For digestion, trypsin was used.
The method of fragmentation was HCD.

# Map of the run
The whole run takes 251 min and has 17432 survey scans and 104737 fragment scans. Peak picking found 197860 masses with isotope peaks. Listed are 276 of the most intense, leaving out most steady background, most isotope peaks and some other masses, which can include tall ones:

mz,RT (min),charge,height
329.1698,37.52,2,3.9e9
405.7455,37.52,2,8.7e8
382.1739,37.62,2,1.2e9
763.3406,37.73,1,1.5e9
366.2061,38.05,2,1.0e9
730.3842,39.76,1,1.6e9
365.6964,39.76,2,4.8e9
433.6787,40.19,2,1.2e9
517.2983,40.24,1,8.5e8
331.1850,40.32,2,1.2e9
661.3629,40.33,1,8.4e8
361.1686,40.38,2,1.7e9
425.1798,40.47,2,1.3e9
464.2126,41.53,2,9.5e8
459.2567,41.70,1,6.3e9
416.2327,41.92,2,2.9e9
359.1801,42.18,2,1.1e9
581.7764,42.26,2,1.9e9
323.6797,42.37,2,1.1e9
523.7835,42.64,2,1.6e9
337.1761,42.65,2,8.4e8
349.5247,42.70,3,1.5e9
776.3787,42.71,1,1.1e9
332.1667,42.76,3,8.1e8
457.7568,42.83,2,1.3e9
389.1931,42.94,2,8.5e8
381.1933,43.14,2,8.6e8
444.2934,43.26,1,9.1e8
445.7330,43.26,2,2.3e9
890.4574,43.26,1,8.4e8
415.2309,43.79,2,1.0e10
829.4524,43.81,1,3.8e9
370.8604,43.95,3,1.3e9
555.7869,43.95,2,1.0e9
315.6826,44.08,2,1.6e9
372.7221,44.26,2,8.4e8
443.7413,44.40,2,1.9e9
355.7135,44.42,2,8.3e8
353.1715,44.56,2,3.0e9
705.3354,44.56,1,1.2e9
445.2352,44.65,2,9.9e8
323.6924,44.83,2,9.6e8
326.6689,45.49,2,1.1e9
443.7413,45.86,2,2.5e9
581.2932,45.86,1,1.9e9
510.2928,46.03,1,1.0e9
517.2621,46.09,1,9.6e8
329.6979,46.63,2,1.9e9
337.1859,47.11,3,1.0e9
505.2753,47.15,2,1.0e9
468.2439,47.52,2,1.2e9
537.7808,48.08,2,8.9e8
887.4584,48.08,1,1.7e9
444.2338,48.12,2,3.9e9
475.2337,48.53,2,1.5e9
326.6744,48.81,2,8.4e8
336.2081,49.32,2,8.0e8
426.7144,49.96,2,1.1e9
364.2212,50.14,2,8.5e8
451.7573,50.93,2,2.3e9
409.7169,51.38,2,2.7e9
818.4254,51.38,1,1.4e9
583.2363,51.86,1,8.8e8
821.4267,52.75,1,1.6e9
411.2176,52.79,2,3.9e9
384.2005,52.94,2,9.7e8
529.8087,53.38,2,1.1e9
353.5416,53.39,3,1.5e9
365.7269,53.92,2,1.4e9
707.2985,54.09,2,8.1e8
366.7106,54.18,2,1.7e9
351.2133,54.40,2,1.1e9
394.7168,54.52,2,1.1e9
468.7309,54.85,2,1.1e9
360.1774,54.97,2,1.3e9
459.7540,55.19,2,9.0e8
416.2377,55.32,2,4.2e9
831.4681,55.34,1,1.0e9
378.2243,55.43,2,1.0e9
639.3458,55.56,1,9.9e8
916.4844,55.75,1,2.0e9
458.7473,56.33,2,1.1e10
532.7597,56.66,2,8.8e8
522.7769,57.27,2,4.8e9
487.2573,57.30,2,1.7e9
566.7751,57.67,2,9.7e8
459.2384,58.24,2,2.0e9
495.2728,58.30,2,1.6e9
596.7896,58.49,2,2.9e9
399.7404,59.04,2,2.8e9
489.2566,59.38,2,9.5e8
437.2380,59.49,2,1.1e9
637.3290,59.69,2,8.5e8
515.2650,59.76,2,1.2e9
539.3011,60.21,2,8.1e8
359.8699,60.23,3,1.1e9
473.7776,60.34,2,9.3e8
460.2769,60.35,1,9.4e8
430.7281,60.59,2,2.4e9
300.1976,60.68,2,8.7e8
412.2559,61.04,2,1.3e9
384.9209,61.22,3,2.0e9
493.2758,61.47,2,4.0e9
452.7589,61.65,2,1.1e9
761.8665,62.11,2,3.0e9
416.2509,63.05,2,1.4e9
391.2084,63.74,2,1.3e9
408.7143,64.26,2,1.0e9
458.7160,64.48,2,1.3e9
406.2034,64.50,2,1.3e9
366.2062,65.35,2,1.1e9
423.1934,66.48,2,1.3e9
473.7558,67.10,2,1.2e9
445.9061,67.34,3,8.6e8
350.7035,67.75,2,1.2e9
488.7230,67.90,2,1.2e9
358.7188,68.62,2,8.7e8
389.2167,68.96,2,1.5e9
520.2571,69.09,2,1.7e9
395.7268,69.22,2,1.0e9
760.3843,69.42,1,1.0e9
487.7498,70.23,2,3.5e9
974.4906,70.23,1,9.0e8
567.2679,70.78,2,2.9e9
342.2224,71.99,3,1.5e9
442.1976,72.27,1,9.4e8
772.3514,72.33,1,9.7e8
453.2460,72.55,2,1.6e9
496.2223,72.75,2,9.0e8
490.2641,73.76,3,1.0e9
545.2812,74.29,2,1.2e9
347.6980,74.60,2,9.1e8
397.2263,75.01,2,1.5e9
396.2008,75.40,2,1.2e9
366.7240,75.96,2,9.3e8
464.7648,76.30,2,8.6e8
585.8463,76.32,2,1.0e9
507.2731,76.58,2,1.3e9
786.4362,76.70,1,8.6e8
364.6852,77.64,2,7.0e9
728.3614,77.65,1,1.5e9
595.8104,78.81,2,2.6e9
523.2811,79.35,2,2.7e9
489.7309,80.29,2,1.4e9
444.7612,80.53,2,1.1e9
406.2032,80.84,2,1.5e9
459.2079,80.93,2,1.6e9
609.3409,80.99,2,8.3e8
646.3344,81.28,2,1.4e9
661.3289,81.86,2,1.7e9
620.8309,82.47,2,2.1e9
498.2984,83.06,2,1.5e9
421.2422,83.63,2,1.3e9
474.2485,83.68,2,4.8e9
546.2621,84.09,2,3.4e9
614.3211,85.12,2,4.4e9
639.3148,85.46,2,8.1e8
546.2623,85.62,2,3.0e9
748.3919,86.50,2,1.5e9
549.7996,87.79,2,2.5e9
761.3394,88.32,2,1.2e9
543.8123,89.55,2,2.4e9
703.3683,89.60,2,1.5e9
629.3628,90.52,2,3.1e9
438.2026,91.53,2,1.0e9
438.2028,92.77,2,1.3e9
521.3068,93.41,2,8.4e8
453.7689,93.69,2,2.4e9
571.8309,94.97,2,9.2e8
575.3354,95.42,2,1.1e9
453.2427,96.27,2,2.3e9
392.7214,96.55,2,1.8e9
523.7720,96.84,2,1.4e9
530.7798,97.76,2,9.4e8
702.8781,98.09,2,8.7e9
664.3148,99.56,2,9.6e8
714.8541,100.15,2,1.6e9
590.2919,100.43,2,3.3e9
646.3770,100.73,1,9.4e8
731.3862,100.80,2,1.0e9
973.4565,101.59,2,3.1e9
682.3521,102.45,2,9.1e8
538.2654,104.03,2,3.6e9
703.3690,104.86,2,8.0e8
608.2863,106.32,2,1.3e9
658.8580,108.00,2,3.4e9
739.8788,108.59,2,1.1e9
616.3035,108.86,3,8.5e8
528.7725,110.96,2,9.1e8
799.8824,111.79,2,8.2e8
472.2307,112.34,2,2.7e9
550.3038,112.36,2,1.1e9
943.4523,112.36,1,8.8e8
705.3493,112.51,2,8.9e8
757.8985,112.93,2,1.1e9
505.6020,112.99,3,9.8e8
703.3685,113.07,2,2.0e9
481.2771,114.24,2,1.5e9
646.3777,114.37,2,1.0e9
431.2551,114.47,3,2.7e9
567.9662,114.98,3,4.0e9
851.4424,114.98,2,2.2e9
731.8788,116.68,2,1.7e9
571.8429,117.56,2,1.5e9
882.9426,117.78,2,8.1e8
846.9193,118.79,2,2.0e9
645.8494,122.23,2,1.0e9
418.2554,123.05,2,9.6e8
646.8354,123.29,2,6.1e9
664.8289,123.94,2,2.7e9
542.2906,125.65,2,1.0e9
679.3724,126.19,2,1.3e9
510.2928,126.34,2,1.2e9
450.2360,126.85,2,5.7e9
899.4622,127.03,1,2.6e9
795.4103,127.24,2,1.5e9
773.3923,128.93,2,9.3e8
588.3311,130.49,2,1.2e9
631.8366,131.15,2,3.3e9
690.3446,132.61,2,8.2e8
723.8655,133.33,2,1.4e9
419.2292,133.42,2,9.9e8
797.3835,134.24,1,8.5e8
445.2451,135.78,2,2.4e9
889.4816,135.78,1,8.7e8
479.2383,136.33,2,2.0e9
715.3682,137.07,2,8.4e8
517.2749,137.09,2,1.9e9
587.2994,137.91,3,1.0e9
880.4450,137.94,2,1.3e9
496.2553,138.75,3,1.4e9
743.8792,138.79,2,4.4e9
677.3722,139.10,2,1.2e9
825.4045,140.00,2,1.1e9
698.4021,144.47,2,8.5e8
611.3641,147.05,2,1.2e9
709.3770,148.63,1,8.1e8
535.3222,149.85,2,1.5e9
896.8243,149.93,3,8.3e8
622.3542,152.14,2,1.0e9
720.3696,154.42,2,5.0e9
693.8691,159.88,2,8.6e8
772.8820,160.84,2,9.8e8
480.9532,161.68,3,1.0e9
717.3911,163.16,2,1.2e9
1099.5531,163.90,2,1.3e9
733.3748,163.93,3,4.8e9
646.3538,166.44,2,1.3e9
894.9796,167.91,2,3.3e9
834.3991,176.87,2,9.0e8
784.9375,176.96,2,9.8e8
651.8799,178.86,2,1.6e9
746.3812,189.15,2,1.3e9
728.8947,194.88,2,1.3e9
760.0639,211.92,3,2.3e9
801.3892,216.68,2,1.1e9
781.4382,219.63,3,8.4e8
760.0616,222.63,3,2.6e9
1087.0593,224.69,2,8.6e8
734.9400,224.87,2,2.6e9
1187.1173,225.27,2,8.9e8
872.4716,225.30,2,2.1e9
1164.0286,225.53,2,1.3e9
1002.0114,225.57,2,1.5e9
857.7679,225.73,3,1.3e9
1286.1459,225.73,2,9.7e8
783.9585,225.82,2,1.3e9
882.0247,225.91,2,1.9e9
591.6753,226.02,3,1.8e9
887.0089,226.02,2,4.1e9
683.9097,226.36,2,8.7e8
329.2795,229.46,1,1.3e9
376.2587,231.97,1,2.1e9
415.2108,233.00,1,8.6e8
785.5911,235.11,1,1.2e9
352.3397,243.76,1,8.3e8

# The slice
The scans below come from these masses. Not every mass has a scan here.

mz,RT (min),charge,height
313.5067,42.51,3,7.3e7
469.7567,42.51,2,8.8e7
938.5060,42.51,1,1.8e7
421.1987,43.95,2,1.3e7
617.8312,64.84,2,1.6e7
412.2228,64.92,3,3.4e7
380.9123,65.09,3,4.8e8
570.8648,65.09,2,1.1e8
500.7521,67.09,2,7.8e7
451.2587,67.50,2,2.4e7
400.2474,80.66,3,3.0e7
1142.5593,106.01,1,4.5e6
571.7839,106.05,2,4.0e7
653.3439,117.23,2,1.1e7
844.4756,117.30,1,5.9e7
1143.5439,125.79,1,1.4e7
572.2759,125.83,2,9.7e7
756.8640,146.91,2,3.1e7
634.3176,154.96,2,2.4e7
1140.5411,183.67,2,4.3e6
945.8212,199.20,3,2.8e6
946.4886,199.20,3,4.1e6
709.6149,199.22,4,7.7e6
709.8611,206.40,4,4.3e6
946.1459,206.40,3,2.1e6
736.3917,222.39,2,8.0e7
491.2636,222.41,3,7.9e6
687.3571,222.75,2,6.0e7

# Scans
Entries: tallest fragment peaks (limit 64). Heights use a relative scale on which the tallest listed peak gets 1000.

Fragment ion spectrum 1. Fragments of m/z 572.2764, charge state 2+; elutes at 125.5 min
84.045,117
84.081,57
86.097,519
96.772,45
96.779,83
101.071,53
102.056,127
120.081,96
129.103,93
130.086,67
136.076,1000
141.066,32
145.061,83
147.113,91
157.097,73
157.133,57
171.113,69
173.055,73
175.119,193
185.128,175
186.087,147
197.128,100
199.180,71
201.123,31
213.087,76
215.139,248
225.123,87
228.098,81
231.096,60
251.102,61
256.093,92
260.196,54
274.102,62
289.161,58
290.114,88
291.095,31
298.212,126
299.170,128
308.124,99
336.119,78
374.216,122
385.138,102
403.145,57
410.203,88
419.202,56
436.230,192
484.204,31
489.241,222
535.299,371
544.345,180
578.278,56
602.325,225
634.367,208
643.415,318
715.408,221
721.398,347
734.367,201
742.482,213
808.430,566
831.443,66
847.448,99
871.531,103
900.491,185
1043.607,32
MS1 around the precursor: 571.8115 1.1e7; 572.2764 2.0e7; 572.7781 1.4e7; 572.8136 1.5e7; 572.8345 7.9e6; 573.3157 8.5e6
Sequence: N[+0.9840]GYSSVVFNR
P(correct): 0.98
Also possible: none close
Marked peaks: 136.076 is Y immonium, 808.430 is y7, 535.299 is y4, 721.398 is y6, 634.367 is y5, 175.119 is y1, 436.230 is y3, 308.124 is a3, 120.081 is F immonium, 145.061 is a2, 336.119 is b3, 173.055 is b2, 289.161 is y2, 419.202 is y3-NH3

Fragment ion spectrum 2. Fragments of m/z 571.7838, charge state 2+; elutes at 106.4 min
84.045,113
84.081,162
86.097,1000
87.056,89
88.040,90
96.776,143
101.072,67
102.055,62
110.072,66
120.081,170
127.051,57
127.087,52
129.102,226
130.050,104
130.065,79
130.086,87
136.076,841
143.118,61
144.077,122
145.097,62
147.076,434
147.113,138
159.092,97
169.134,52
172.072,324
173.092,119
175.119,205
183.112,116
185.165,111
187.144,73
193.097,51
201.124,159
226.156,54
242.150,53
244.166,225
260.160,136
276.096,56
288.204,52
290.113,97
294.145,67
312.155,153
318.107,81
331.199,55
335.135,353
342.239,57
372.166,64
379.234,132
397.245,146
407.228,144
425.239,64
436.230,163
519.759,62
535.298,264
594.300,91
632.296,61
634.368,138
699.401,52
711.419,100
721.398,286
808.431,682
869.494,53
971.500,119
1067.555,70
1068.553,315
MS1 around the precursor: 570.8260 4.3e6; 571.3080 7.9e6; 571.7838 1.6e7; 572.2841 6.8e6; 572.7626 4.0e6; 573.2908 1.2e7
Against scan 1, the neutral mass is about 0.99 Da lighter. The peaks in common include that scan's y1, y3, y4, y5, y6 and y7. Moved by the same mass: that scan's b2 to 172.072, b3 to 335.135.
Sequence: NGYSSVVFNR
P(correct): 0.98
Also possible: none close
Marked peaks: 136.076 is Y immonium, 808.431 is y7, 335.135 is b3, 172.072 is b2, 721.398 is y6, 535.298 is y4, 175.119 is y1, 120.081 is F immonium, 436.230 is y3, 634.368 is y5, 144.077 is a2, 971.500 is y8, 87.056 is a1, 318.107 is b3-NH3

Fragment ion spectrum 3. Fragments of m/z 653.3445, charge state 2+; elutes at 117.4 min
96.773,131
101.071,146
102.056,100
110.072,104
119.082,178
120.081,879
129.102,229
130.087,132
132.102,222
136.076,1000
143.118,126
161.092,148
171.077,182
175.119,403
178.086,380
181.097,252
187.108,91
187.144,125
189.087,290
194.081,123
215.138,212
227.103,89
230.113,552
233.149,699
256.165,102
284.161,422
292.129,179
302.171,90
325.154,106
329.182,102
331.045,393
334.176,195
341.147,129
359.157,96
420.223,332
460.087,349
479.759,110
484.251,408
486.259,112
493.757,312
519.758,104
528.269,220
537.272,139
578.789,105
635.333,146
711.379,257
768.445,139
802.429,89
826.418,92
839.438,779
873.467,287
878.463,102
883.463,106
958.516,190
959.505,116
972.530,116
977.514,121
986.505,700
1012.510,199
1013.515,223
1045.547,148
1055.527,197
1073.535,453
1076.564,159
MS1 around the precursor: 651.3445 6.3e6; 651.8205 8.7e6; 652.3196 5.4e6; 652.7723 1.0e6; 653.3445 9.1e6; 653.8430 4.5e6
Sequence: TQVRPEQFSTL
P(correct): 0.99
Also possible: none close
Marked peaks: 120.081 is F immonium, 839.438 is b7, 986.505 is b8, 233.149 is y2, 230.113 is b2, 1073.535 is b9, 420.223 is b7++, 493.757 is b8++, 189.087 is internal ST, 711.379 is b6, 132.102 is y1, 528.269 is b9-H2O++, 215.138 is y2-H2O, 1055.527 is b9-H2O, 958.516 is a8, 171.077 is internal ST-H2O, 1076.564 is y9, 161.092 is internal ST-CO, 1045.547 is a9, 101.071 is Q immonium, 537.272 is b9++, 959.505 is a8 isotope, 578.789 is b10-H2O++, 329.182 is b3, 102.056 is E immonium, 302.171 is y3-H2O, 227.103 is internal PE

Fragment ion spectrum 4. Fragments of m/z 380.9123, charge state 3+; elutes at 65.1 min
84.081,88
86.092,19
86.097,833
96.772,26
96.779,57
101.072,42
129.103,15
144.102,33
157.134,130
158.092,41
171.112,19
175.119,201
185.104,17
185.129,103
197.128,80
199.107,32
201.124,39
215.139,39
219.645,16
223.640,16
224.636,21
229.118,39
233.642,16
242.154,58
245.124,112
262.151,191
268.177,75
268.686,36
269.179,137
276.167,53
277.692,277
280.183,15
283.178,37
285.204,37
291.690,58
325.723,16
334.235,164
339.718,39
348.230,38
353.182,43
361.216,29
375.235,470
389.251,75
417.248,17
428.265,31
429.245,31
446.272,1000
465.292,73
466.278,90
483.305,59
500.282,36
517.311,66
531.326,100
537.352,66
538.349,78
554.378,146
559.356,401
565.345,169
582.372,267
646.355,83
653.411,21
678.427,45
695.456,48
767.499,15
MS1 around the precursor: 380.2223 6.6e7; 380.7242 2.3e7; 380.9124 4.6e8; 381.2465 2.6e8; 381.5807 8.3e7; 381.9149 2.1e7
Sequence: KRPTVLALSR
P(correct): 0.99
Also possible: none close
Marked peaks: 446.272 is y4, 86.097 is L/I immonium, 375.235 is y3, 559.356 is y5, 582.372 is b5, 175.119 is y1, 262.151 is y2, 565.345 is b5-NH3, 554.378 is a5, 157.134 is internal LA-CO, 245.124 is y2-NH3, 185.129 is internal LA, 466.278 is b4-NH3, 84.081 is K-NH3 immonium, 268.177 is b2-NH3, 465.292 is b4-H2O, 483.305 is b4, 291.690 is b5++, 242.154 is b4++, 695.456 is b6, 678.427 is b6-NH3, 158.092 is y1-NH3, 201.124 is internal TV, 339.718 is b6-NH3++, 348.230 is b6++, 283.178 is b5-NH3++, 285.204 is b2, 199.107 is internal PT, 429.245 is y4-NH3, 428.265 is y4-H2O, 171.112 is internal PT-CO, 233.642 is b4-NH3++, 223.640 is y4++, 280.183 is y5++

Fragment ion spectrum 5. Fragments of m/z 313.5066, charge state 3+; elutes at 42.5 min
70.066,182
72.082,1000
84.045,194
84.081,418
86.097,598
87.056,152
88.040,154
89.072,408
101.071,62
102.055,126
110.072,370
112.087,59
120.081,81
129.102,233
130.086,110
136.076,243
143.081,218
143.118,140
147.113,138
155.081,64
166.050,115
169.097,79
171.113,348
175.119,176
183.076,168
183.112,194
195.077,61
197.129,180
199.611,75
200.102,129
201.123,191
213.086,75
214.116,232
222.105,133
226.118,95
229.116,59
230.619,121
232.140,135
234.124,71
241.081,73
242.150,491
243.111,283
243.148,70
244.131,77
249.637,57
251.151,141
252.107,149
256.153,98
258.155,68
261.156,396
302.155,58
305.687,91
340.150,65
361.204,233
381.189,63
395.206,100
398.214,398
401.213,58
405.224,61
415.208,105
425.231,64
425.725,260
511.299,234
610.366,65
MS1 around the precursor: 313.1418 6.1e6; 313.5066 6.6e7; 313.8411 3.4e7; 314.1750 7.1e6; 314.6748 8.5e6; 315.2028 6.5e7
Sequence: AQEVLHNK
P(correct): 0.99
Also possible: none close
Marked peaks: 72.082 is V immonium, 86.097 is L/I immonium, 84.081 is K-NH3 immonium, 398.214 is y3, 261.156 is y2, 110.072 is H immonium, 425.725 is y7-NH3++, 511.299 is y4, 129.102 is y1-H2O, 361.204 is y6-H2O++, 84.045 is E-H2O immonium, 201.123 is internal EV-CO, 183.076 is b2-NH3, 87.056 is N immonium, 252.107 is internal HN, 251.151 is internal LH, 147.113 is y1, 200.102 is b2, 102.055 is E immonium, 130.086 is y1-NH3, 256.153 is y4++, 305.687 is y5++, 244.131 is y2-NH3, 199.611 is y3++, 243.148 is y2-H2O, 610.366 is y5, 425.231 is y7-H2O++, 381.189 is y3-NH3, 101.071 is Q immonium, 229.116 is internal EV

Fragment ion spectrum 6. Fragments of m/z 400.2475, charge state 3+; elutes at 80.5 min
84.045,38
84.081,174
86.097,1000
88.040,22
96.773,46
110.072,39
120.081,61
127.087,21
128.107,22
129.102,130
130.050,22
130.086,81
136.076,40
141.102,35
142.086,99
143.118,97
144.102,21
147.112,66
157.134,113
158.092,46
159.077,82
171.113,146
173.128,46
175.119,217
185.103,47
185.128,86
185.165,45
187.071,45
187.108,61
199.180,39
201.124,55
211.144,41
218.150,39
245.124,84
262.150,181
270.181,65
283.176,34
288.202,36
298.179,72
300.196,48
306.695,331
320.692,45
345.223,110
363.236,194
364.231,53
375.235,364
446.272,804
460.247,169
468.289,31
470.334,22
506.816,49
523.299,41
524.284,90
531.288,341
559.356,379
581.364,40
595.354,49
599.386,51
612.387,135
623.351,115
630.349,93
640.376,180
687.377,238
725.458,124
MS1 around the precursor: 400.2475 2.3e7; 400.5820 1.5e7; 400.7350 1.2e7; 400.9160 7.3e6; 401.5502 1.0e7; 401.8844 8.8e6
Relative to scan 4, the neutral mass is about 58.01 Da heavier. Recurring here: scan 4's y1, y2, y3, y4 and y5. Shifted by that mass, divided by the ion's charge: that scan's b5 to 640.376, b5++ to 320.692.
Sequence: K[+58.0055]RPTVLALSR
P(correct): 0.75
Also possible: none close
Marked peaks: 86.097 is L/I immonium, 446.272 is y4, 559.356 is y5, 375.235 is y3, 175.119 is y1, 262.150 is y2, 640.376 is b5, 612.387 is a5, 623.351 is b5-NH3, 157.134 is internal LA-CO, 524.284 is b4-NH3, 185.128 is internal LA, 245.124 is y2-NH3, 298.179 is internal PTV, 201.124 is internal TV, 506.816 is y9++, 158.092 is y1-NH3, 173.128 is internal TV-CO, 320.692 is b5++, 523.299 is b4-H2O

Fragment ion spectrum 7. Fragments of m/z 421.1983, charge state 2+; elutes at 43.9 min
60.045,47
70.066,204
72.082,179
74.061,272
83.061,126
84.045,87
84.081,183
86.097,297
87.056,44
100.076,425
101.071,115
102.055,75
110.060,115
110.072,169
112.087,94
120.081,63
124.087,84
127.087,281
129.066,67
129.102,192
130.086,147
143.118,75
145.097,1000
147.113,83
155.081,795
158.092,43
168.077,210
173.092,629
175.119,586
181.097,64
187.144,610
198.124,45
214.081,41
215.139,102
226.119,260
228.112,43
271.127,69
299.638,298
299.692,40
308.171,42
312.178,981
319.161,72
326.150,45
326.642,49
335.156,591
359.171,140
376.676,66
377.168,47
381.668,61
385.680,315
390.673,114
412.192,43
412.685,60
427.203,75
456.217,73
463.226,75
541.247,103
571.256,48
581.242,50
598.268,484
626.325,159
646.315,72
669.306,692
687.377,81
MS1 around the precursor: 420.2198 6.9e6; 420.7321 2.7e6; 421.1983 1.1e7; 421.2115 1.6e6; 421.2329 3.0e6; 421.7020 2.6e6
Sequence: ATAGNDHR
P(correct): 0.99
Also possible: none close
Marked peaks: 145.097 is a2, 312.178 is y2, 155.081 is b2-H2O, 669.306 is y6, 173.092 is b2, 335.156 is y6++, 175.119 is y1, 598.268 is y5, 385.680 is y7++, 299.638 is y5++, 74.061 is T immonium, 226.119 is b3-H2O, 110.072 is H immonium, 101.071 is internal AG-CO, 541.247 is y4, 112.087 is R-NH3 immonium, 427.203 is y3, 271.127 is y4++, 129.066 is internal AG, 376.676 is y7-H2O++, 412.685 is prec-NH3++, 581.242 is y5-NH3, 326.642 is y6-NH3++, 377.168 is y7-NH3++, 326.150 is y6-H2O++, 87.056 is N immonium, 412.192 is prec-H2O++, 158.092 is y1-NH3

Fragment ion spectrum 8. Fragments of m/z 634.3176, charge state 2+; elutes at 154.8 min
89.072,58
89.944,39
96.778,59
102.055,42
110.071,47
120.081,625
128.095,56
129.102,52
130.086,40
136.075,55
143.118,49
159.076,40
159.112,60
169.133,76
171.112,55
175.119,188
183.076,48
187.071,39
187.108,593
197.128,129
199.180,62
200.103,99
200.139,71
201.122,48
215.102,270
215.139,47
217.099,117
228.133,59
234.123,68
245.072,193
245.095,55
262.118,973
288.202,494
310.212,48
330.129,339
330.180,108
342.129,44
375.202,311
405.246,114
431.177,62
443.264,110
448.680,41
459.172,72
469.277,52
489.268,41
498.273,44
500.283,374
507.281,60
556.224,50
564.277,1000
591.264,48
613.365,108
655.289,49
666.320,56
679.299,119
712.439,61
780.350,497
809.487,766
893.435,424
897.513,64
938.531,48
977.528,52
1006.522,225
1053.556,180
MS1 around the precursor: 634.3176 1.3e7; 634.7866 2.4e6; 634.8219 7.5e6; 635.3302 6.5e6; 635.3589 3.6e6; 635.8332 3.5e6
Sequence: FNLLTDPYER
P(correct): 0.99
Also possible: none close
Marked peaks: 564.277 is y4, 262.118 is b2, 120.081 is F immonium, 780.350 is y6, 893.435 is y7, 375.202 is b3, 1006.522 is y8, 175.119 is y1, 197.128 is internal LT-H2O, 679.299 is y5, 200.139 is internal NL-CO, 234.123 is a2, 228.133 is internal NL, 136.075 is Y immonium, 215.139 is internal LT, 102.055 is E immonium

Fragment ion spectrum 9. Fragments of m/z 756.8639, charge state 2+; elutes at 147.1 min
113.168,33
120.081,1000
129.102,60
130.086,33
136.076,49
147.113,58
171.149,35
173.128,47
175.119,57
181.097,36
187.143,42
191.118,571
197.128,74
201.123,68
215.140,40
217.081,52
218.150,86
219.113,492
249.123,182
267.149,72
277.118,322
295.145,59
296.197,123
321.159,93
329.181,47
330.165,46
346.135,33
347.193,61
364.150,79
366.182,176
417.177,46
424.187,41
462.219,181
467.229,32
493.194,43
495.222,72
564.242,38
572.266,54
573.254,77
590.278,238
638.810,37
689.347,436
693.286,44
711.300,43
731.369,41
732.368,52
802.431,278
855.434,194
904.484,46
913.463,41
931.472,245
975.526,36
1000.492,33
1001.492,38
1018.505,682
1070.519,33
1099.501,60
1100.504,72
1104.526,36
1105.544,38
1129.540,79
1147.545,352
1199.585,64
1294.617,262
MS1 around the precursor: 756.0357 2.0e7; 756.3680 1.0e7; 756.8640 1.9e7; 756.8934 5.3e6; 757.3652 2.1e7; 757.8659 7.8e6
Sequence: AFFESEIVQDEAK
P(correct): 0.99
Also possible: none close
Marked peaks: 120.081 is F immonium, 1018.505 is y9, 191.118 is a2, 219.113 is b2, 689.347 is y6, 1147.545 is y10, 277.118 is internal FE, 802.431 is y7, 1294.617 is y11, 931.472 is y8, 590.278 is y5, 249.123 is internal FE-CO, 462.219 is y4, 366.182 is b3, 218.150 is y2, 364.150 is internal FES, 1129.540 is y10-H2O, 573.254 is y5-NH3, 267.149 is internal FF-CO, 495.222 is b4, 201.123 is y2-NH3, 347.193 is y3, 129.102 is y1-H2O, 295.145 is internal FF, 147.113 is y1, 572.266 is y5-H2O, 217.081 is internal ES, 329.181 is y3-H2O, 330.165 is y3-NH3, 693.286 is b6-H2O, 711.300 is b6, 493.194 is internal FESE, 424.187 is internal FFE, 913.463 is y8-H2O, 564.242 is b5-H2O, 1001.492 is y9-H2O isotope, 638.810 is y11-H2O++, 346.135 is internal FES-H2O, 130.086 is y1-NH3, 1000.492 is y9-H2O, 467.229 is a4

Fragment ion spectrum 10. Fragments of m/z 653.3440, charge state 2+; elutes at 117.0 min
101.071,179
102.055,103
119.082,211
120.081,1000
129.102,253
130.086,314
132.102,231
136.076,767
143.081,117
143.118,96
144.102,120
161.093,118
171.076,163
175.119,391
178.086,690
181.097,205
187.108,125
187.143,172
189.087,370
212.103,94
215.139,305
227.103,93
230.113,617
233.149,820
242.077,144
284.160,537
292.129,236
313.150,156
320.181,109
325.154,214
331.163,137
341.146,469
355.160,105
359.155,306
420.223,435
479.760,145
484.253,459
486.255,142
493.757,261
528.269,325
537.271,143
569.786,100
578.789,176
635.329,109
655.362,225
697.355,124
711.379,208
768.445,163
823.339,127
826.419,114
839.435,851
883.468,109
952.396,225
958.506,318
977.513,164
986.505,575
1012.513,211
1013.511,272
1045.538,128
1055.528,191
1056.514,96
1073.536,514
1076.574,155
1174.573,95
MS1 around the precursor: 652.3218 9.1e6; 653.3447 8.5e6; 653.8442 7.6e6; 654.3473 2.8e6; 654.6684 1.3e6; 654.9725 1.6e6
Same precursor as scan 3 and at about the same time. Shared peaks include scan 3's b7++, b8, b8++, b9, b9++, y1, y2 and y9.
Sequence: TQVRPEQFSTL
P(correct): 0.99
Also possible: none close
Marked peaks: 120.081 is F immonium, 839.435 is b7, 233.149 is y2, 230.113 is b2, 986.505 is b8, 1073.536 is b9, 420.223 is b7++, 189.087 is internal ST, 528.269 is b9-H2O++, 958.506 is a8, 215.139 is y2-H2O, 493.757 is b8++, 132.102 is y1, 711.379 is b6, 1055.528 is b9-H2O, 101.071 is Q immonium, 578.789 is b10-H2O++, 977.513 is y8, 171.076 is internal ST-H2O, 1076.574 is y9, 537.271 is b9++, 1045.538 is a9, 161.093 is internal ST-CO, 320.181 is y3, 355.160 is internal PEQ, 102.055 is E immonium, 1056.514 is b9-NH3, 212.103 is b2-H2O, 227.103 is internal PE

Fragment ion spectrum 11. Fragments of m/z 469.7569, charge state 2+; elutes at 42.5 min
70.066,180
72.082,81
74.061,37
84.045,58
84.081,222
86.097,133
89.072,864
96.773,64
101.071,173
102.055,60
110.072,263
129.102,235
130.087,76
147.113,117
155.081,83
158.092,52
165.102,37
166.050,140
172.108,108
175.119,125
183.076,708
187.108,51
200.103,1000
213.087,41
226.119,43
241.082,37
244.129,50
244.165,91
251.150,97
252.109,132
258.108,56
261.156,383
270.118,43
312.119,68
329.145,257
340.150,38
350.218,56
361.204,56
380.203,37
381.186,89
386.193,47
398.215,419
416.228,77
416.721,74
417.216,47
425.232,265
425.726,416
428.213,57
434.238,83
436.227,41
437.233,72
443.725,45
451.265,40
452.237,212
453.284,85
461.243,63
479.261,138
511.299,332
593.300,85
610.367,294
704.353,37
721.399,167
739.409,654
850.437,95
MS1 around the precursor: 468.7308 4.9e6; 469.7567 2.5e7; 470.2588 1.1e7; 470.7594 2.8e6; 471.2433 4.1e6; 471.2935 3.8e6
Same neutral mass as scan 5, in a different charge state and at about the same time. Shared peaks include that scan's b2, y1, y2, y3, y4 and y5.
Sequence: AQEVLHNK
P(correct): 0.99
Also possible: none close
Marked peaks: 200.103 is b2, 183.076 is b2-NH3, 739.409 is y6, 398.215 is y3, 425.726 is y7-NH3++, 261.156 is y2, 511.299 is y4, 610.367 is y5, 425.232 is y7-H2O++, 110.072 is H immonium, 329.145 is b3, 129.102 is y1-H2O, 84.081 is K-NH3 immonium, 101.071 is Q immonium, 721.399 is y6-H2O, 479.261 is internal EVLH, 86.097 is L/I immonium, 252.109 is internal HN, 147.113 is y1, 172.108 is a2, 251.150 is internal LH, 850.437 is y7-NH3, 381.186 is y3-NH3, 434.238 is y7++, 72.082 is V immonium, 130.087 is y1-NH3, 312.119 is b3-NH3, 461.243 is prec-NH3++, 102.055 is E immonium, 84.045 is E-H2O immonium, 428.213 is b4, 350.218 is internal VLH, 258.108 is internal QE, 361.204 is y6-H2O++, 244.129 is y2-NH3, 380.203 is y3-H2O

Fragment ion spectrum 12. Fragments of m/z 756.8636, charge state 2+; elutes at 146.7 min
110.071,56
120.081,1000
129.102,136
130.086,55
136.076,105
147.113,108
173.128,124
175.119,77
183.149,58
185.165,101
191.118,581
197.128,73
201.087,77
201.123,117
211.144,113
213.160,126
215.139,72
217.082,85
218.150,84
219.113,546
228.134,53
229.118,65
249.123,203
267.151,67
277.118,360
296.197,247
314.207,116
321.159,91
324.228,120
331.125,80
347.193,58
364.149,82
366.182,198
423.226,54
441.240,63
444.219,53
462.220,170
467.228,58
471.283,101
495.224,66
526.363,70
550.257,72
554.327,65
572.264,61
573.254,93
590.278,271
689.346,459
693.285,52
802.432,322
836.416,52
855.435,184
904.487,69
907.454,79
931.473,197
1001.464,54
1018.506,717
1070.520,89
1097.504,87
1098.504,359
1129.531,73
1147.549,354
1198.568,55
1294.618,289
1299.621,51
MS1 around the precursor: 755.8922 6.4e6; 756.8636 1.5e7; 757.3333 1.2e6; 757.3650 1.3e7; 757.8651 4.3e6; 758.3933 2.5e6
The same precursor as scan 9 and at about the same time. Shared peaks include that scan's y4, y5, y6, y7, y8, y9, y10 and y11.
Sequence: AFFESEIVQDEAK
P(correct): 0.99
Also possible: none close
Marked peaks: 120.081 is F immonium, 1018.506 is y9, 191.118 is a2, 219.113 is b2, 689.346 is y6, 277.118 is internal FE, 1147.549 is y10, 802.432 is y7, 1294.618 is y11, 590.278 is y5, 249.123 is internal FE-CO, 366.182 is b3, 931.473 is y8, 462.220 is y4, 129.102 is y1-H2O, 213.160 is internal IV, 201.123 is y2-NH3, 147.113 is y1, 185.165 is internal IV-CO, 573.254 is y5-NH3, 217.082 is internal ES, 218.150 is y2, 364.149 is internal FES, 201.087 is internal EA, 1129.531 is y10-H2O, 495.224 is b4, 572.264 is y5-H2O, 467.228 is a4, 347.193 is y3, 130.086 is y1-NH3, 228.134 is internal VQ, 693.285 is b6-H2O

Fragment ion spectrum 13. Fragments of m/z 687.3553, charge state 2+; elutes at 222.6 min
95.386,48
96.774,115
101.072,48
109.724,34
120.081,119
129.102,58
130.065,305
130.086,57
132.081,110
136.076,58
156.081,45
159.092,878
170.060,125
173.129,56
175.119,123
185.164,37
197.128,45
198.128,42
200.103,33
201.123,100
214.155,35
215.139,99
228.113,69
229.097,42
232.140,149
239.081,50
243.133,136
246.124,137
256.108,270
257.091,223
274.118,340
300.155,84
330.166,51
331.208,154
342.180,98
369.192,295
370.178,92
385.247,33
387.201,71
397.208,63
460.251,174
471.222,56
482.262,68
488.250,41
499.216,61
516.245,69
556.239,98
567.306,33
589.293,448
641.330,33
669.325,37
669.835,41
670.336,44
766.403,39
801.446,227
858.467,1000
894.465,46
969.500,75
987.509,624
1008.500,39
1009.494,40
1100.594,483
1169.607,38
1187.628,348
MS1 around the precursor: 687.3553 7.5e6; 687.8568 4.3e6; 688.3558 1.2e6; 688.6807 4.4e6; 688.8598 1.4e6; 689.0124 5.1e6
Sequence: WSLEGLVQ[+0.9840]EVGR
P(correct): 0.99
Also possible: none close
Marked peaks: 858.467 is y8, 159.092 is W immonium, 987.509 is y9, 1100.594 is y10, 589.293 is y5, 1187.628 is y11, 274.118 is b2, 369.192 is b3-H2O, 256.108 is b2-H2O, 801.446 is y7, 460.251 is y4, 331.208 is y3, 232.140 is y2, 246.124 is a2, 243.133 is internal LE, 175.119 is y1, 201.123 is internal SL, 215.139 is internal LE-CO, 300.155 is internal LEG, 969.500 is y9-H2O, 387.201 is b3, 516.245 is b4, 173.129 is internal SL-CO, 330.166 is internal SLE, 488.250 is a4, 1169.607 is y11-H2O

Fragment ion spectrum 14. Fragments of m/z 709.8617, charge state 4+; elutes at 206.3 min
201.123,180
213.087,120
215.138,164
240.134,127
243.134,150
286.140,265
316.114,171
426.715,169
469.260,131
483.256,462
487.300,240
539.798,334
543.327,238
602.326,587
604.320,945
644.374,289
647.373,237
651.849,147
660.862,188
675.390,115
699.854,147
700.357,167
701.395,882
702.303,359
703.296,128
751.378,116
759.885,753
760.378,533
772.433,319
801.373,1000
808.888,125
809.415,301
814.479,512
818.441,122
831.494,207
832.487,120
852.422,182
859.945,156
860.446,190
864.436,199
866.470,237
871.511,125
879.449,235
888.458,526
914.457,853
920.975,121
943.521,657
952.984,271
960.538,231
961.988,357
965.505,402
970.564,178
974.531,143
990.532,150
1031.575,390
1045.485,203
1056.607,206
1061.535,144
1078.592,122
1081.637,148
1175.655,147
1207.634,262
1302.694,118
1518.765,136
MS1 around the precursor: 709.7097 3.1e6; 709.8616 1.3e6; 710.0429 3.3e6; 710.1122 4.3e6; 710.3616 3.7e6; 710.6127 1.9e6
Sequence: KQTGGDDVLFGTVTN[+0.9840]GDVAEAIEAATKK
P(correct): 0.90
Also possible: none close
Marked peaks: 801.373 is b8, 914.457 is b9, 759.885 is y15++, 760.378 is y15++ isotope, 888.458 is y18++, 1031.575 is y10, 702.303 is b7, 961.988 is y19++, 809.415 is y16++, 952.984 is y19-H2O++, 286.140 is internal DVA, 647.373 is y6, 879.449 is y18-H2O++, 960.538 is y9, 831.494 is y8, 860.446 is y17++ isotope, 201.123 is internal TV, 700.357 is y14-H2O++, 215.138 is internal IE-CO, 859.945 is y17++, 243.134 is internal IE, 651.849 is y13++, 1061.535 is b10, 1518.765 is y15, 703.296 is b7 isotope, 240.134 is b2-NH3, 832.487 is y8 isotope, 1302.694 is y13, 751.378 is y15-NH3++

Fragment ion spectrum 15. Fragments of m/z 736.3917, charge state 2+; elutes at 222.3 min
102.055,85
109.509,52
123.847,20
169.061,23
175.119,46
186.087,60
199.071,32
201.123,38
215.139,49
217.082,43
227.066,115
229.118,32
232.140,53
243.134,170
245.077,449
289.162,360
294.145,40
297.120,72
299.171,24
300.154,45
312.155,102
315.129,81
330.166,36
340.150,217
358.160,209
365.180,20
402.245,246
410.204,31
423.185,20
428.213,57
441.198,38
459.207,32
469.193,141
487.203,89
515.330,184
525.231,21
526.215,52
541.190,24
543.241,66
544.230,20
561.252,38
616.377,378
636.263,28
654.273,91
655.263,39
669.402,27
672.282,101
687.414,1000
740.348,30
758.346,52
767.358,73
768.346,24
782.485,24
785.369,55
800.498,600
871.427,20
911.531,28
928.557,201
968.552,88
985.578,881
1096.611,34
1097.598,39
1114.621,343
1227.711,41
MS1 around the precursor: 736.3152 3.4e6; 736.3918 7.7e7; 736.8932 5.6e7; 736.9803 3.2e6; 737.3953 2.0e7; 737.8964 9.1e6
Sequence: EDLEGQIATLLGGR
P(correct): 0.99
Also possible: none close
Marked peaks: 687.414 is y7, 985.578 is y10, 800.498 is y8, 245.077 is b2, 616.377 is y6, 289.162 is y3, 1114.621 is y11, 402.245 is y4, 340.150 is b3-H2O, 358.160 is b3, 928.557 is y9, 515.330 is y5, 243.134 is internal LE, 469.193 is b4-H2O, 227.066 is b2-H2O, 672.282 is b6, 654.273 is b6-H2O, 487.203 is b4, 968.552 is y10-NH3, 102.055 is a1, 315.129 is internal EGQ, 767.358 is b7-H2O, 297.120 is internal EGQ-H2O, 186.087 is internal GQ, 428.213 is internal LEGQ, 785.369 is b7, 232.140 is y2, 526.215 is b5-H2O, 215.139 is internal TL, 175.119 is y1, 300.154 is internal LEG, 217.082 is a2, 1227.711 is y12, 1097.598 is y11-NH3, 201.123 is internal DL-CO, 330.166 is a3, 1096.611 is y11-H2O, 229.118 is internal DL, 459.207 is a4, 911.531 is y9-NH3, 669.402 is y7-H2O, 299.171 is internal GQI, 768.346 is b7-NH3, 782.485 is y8-H2O, 544.230 is b5

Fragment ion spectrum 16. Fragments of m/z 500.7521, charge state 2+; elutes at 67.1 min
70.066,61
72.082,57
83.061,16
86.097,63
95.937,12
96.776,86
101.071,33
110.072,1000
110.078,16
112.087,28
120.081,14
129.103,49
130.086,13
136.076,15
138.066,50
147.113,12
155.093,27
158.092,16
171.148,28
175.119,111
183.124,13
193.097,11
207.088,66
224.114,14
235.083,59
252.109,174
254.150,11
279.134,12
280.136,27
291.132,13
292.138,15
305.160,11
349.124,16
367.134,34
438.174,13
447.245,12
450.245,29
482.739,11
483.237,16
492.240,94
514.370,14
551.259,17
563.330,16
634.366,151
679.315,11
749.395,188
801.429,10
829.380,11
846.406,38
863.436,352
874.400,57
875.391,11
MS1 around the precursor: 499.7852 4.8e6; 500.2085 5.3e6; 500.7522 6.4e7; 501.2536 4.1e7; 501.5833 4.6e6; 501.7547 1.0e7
Sequence: HNDALQFR
P(correct): 0.99
Also possible: none close
Marked peaks: 110.072 is H immonium, 863.436 is y7, 749.395 is y6, 252.109 is b2, 634.366 is y5, 175.119 is y1, 492.240 is prec-NH3++, 86.097 is L/I immonium, 235.083 is b2-NH3, 846.406 is y7-NH3, 367.134 is b3, 101.071 is Q immonium, 450.245 is y3, 112.087 is R-NH3 immonium, 551.259 is b5, 563.330 is y4, 158.092 is y1-NH3, 349.124 is b3-H2O, 120.081 is F immonium, 224.114 is a2, 438.174 is b4, 305.160 is y2-NH3, 679.315 is b6

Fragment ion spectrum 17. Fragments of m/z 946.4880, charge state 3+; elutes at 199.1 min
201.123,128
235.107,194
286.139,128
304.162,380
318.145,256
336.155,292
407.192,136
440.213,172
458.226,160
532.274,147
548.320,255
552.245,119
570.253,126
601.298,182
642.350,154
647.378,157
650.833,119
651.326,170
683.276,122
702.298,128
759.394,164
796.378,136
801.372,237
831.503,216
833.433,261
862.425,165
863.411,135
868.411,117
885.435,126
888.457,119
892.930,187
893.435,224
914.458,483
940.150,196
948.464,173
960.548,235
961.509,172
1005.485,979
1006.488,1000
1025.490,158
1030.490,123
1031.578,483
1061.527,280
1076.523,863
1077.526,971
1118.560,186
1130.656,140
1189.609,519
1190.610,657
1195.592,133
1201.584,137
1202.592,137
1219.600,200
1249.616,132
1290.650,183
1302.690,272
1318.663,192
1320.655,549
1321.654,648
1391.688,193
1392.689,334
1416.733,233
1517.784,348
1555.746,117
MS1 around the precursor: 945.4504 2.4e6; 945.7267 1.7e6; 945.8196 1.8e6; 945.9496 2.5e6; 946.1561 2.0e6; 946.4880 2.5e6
Sequence: KQTGGDDVLFGTVTNGDVAEAIEAATKK as its M+2 isotope
P(correct): 0.99
Also possible: none close
Marked peaks: 1031.578 is y10, 914.458 is b9, 1517.784 is y15, 1061.527 is b10, 1302.690 is y13, 801.372 is b8, 960.548 is y9, 1416.733 is y14, 831.503 is y8, 1219.600 is b12, 940.150 is prec-NH3+++, 1318.663 is b13, 1118.560 is b11, 601.298 is b12-H2O++, 961.509 is y19++, 651.326 is b13-NH3++, 759.394 is y15++, 647.378 is y6, 1130.656 is y11, 1201.584 is b12-H2O, 1202.592 is b12-NH3, 702.298 is b7, 286.139 is internal DVA, 570.253 is b6-NH3, 650.833 is b13-H2O++

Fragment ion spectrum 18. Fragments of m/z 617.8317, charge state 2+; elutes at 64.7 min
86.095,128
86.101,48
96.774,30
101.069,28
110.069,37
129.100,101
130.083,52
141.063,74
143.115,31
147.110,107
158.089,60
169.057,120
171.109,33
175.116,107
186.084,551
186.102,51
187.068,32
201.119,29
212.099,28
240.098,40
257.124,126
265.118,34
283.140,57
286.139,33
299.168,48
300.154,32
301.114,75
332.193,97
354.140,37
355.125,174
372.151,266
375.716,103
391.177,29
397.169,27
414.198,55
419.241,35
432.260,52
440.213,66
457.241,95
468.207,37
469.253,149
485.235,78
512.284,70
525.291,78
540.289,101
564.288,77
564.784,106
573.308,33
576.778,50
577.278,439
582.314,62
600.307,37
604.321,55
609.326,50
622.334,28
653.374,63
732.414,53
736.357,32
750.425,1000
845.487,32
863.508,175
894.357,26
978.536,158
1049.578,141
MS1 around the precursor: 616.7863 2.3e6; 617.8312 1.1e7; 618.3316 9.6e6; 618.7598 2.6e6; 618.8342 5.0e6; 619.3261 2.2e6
Sequence: ANADLPLAHGQK
P(correct): 0.99
Also possible: none close
Marked peaks: 750.425 is y7, 186.084 is internal NA, 372.151 is b4, 863.508 is y8, 355.125 is b4-NH3, 978.536 is y9, 469.253 is y4, 1049.578 is y10, 86.095 is L/I immonium, 257.124 is b3, 375.716 is y7++, 540.289 is y5, 129.100 is y1-H2O, 332.193 is y3, 457.241 is a5, 485.235 is b5, 525.291 is y10++, 301.114 is internal NAD, 653.374 is y6, 582.314 is y11++, 158.089 is internal NA-CO, 414.198 is internal NADL, 604.321 is internal PLAHGQ, 432.260 is y8++, 240.098 is b3-NH3, 354.140 is b4-H2O, 468.207 is b5-NH3, 110.069 is H immonium, 419.241 is internal PLAH, 573.308 is y11-H2O++, 300.154 is internal ADL, 187.068 is internal AD, 101.069 is Q immonium

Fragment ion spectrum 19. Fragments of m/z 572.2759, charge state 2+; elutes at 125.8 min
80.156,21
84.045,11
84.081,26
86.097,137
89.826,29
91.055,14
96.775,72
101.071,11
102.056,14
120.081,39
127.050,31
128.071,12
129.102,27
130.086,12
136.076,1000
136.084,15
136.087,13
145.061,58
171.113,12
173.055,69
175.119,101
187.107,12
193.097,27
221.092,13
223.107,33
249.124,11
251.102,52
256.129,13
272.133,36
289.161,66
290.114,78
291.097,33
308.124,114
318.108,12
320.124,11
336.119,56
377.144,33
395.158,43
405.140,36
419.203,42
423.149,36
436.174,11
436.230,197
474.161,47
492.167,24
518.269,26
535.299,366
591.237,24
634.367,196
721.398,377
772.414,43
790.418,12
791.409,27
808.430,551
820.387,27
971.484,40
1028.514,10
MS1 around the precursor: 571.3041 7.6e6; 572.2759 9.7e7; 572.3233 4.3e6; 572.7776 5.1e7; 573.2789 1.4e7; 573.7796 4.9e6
The same precursor as scan 1 and at about the same time. The peaks in common include scan 1's b3, y1, y2, y3, y4, y5, y6 and y7.
Sequence: N[+0.9840]GYSSVVFNR
P(correct): 0.99
Also possible: none close
Marked peaks: 136.076 is Y immonium, 808.430 is y7, 721.398 is y6, 535.299 is y4, 436.230 is y3, 634.367 is y5, 308.124 is a3, 175.119 is y1, 173.055 is b2, 289.161 is y2, 145.061 is a2, 336.119 is b3, 251.102 is internal YS, 395.158 is a4, 419.203 is y3-NH3, 971.484 is y8, 120.081 is F immonium, 272.133 is y2-NH3, 405.140 is b4-H2O, 423.149 is b4, 223.107 is internal YS-CO, 791.409 is y7-NH3, 193.097 is internal GY-CO, 518.269 is y4-NH3, 591.237 is b6-H2O, 492.167 is b5-H2O, 221.092 is internal GY, 187.107 is internal SV, 790.418 is y7-H2O, 318.108 is b3-H2O, 1028.514 is y9

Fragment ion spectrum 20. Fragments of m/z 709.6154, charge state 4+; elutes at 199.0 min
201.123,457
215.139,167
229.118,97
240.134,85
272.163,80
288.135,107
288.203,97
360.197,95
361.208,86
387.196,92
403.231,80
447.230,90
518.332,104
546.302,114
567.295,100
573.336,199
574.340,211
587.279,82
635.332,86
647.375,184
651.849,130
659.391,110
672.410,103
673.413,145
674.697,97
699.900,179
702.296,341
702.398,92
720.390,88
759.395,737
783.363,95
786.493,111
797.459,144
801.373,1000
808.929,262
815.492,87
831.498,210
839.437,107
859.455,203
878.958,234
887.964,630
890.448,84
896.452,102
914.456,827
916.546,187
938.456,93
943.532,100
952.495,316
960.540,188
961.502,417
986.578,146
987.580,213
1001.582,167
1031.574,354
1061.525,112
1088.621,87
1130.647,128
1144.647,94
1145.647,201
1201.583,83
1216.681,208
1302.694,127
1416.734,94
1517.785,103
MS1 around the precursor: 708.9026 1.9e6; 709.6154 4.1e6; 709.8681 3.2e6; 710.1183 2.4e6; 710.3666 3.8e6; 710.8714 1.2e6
Compared with scan 14, this peptide measures about 0.99 Da lighter. Recurring here: scan 14's b9, b10, y6, y8, y9, y10, y13 and y13++. Shifted by that mass, divided by the ion's charge: that scan's y15 to 1517.785, y15++ to 759.395, y16++ to 808.929, y17++ to 859.455, y18++ to 887.964.
Sequence: KQTGGDDVLFGTVTNGDVAEAIEAATKK
P(correct): 0.99
Also possible: none close
Marked peaks: 801.373 is b8, 914.456 is b9, 759.395 is y15++, 887.964 is y18++, 201.123 is internal TV, 961.502 is y19++, 1031.574 is y10, 952.495 is y19-H2O++, 808.929 is y16++, 878.958 is y18-H2O++, 831.498 is y8, 859.455 is y17++, 960.540 is y9, 647.375 is y6, 651.849 is y13++, 1130.647 is y11, 1302.694 is y13, 1061.525 is b10, 518.332 is y5, 1517.785 is y15, 896.452 is b9-H2O, 783.363 is b8-H2O, 1416.734 is y14, 938.456 is b19++, 240.134 is b2-NH3, 1201.583 is b12-H2O, 587.279 is b6

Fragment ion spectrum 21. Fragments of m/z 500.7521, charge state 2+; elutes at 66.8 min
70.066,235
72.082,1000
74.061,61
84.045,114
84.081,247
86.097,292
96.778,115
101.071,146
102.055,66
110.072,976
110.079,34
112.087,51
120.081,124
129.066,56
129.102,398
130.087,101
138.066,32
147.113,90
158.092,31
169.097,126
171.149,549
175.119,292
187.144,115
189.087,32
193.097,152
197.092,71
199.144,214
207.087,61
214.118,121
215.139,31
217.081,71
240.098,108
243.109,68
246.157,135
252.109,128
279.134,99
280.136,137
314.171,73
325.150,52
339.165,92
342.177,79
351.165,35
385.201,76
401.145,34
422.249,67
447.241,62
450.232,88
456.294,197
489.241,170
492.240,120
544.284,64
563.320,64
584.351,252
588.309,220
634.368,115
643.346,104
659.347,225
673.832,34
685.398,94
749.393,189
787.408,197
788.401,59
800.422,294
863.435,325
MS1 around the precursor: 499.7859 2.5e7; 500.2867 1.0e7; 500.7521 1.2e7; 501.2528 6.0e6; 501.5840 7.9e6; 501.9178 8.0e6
Same precursor as scan 16 and at about the same time. The peaks in common include that scan's b2, y1, y5, y6 and y7.
Sequence: HNDALQFR
P(correct): 0.95
Also possible: none close
Marked peaks: 110.072 is H immonium, 863.435 is y7, 175.119 is y1, 86.097 is L/I immonium, 749.393 is y6, 101.071 is Q immonium, 252.109 is b2, 120.081 is F immonium, 492.240 is prec-NH3++, 634.368 is y5, 84.045 is Q-NH3 immonium, 112.087 is R-NH3 immonium, 158.092 is y1-NH3

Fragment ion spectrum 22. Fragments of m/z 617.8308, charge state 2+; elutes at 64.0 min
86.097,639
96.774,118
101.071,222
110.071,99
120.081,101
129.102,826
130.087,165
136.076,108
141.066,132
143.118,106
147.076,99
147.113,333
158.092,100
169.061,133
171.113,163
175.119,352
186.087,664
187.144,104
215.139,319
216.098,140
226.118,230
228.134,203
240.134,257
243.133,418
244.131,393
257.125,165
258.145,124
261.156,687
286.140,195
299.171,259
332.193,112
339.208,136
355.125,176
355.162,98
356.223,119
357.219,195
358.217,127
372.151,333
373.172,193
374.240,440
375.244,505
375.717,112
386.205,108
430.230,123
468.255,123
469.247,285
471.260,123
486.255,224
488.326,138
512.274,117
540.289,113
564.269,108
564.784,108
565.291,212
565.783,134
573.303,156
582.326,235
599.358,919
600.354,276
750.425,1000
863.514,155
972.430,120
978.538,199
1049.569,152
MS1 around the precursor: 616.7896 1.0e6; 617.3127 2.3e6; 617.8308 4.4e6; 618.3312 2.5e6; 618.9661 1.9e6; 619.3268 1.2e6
The same precursor as scan 18. Shared peaks include that scan's y3, y4, y5, y7, y7++, y8, y9 and y10.
Sequence: ANADLPLAHGQK
P(correct): 0.99
Also possible: none close
Marked peaks: 750.425 is y7, 129.102 is y1-H2O, 186.087 is b2, 86.097 is L/I immonium, 372.151 is b4, 147.113 is y1, 469.247 is y4, 101.071 is Q immonium, 978.538 is y9, 355.125 is b4-NH3, 130.087 is y1-NH3, 257.125 is b3, 573.303 is y11-H2O++, 863.514 is y8, 1049.569 is y10, 169.061 is b2-NH3, 258.145 is y2-NH3, 540.289 is y5, 332.193 is y3, 375.717 is y7++, 158.092 is a2, 110.071 is H immonium

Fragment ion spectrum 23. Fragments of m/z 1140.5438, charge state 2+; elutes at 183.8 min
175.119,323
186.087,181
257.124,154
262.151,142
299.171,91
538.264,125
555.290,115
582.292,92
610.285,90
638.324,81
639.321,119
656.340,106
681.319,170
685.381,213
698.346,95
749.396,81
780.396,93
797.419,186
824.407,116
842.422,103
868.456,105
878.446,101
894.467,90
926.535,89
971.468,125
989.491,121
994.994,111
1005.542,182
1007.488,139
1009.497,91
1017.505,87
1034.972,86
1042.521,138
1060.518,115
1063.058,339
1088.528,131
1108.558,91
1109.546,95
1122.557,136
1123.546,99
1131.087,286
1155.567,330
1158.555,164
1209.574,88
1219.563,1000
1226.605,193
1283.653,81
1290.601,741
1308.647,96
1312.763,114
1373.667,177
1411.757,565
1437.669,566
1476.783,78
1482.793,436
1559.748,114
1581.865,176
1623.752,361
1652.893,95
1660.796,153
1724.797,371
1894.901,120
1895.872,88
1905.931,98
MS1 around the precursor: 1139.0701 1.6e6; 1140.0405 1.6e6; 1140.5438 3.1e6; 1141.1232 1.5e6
Sequence: GQAQGLTWFSPDEEQMLVSR as its M+1 isotope
P(correct): 0.90
Also possible: none close
Marked peaks: 1290.601 is y11, 1437.669 is y12, 1724.797 is y14, 1623.752 is y13, 1155.567 is b11-H2O, 175.119 is y1, 186.087 is b2, 257.124 is b3, 262.151 is y2, 538.264 is b6-NH3, 971.468 is b9-H2O, 989.491 is b9, 1894.901 is y16, 639.321 is b7-H2O isotope, 824.407 is b8-H2O, 555.290 is b6, 656.340 is b7, 842.422 is b8, 299.171 is internal QGL, 638.324 is b7-H2O

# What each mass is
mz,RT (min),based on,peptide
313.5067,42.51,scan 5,AQEVLHNK
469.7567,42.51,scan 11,AQEVLHNK
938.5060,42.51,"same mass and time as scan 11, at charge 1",AQEVLHNK
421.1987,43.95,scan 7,ATAGNDHR
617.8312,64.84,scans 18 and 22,ANADLPLAHGQK
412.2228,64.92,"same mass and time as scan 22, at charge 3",ANADLPLAHGQK
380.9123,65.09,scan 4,KRPTVLALSR
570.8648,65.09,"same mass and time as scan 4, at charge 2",KRPTVLALSR
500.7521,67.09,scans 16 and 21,HNDALQFR
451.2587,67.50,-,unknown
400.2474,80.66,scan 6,K[+58.0055]RPTVLALSR (uncertain)
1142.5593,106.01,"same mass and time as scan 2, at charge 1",NGYSSVVFNR
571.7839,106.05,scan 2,NGYSSVVFNR
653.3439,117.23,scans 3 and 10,TQVRPEQFSTL
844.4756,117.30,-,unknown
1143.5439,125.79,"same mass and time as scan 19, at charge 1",N[+0.9840]GYSSVVFNR
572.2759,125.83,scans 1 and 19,N[+0.9840]GYSSVVFNR
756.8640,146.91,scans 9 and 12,AFFESEIVQDEAK
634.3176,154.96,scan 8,FNLLTDPYER
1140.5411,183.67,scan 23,GQAQGLTWFSPDEEQMLVSR as its M+1 isotope
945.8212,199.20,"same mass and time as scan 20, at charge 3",KQTGGDDVLFGTVTNGDVAEAIEAATKK
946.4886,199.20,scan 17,KQTGGDDVLFGTVTNGDVAEAIEAATKK as its M+2 isotope
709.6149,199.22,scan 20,KQTGGDDVLFGTVTNGDVAEAIEAATKK
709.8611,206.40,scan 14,KQTGGDDVLFGTVTN[+0.9840]GDVAEAIEAATKK
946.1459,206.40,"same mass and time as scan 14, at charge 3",KQTGGDDVLFGTVTN[+0.9840]GDVAEAIEAATKK
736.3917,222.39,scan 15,EDLEGQIATLLGGR
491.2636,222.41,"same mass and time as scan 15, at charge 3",EDLEGQIATLLGGR
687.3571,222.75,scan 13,WSLEGLVQ[+0.9840]EVGR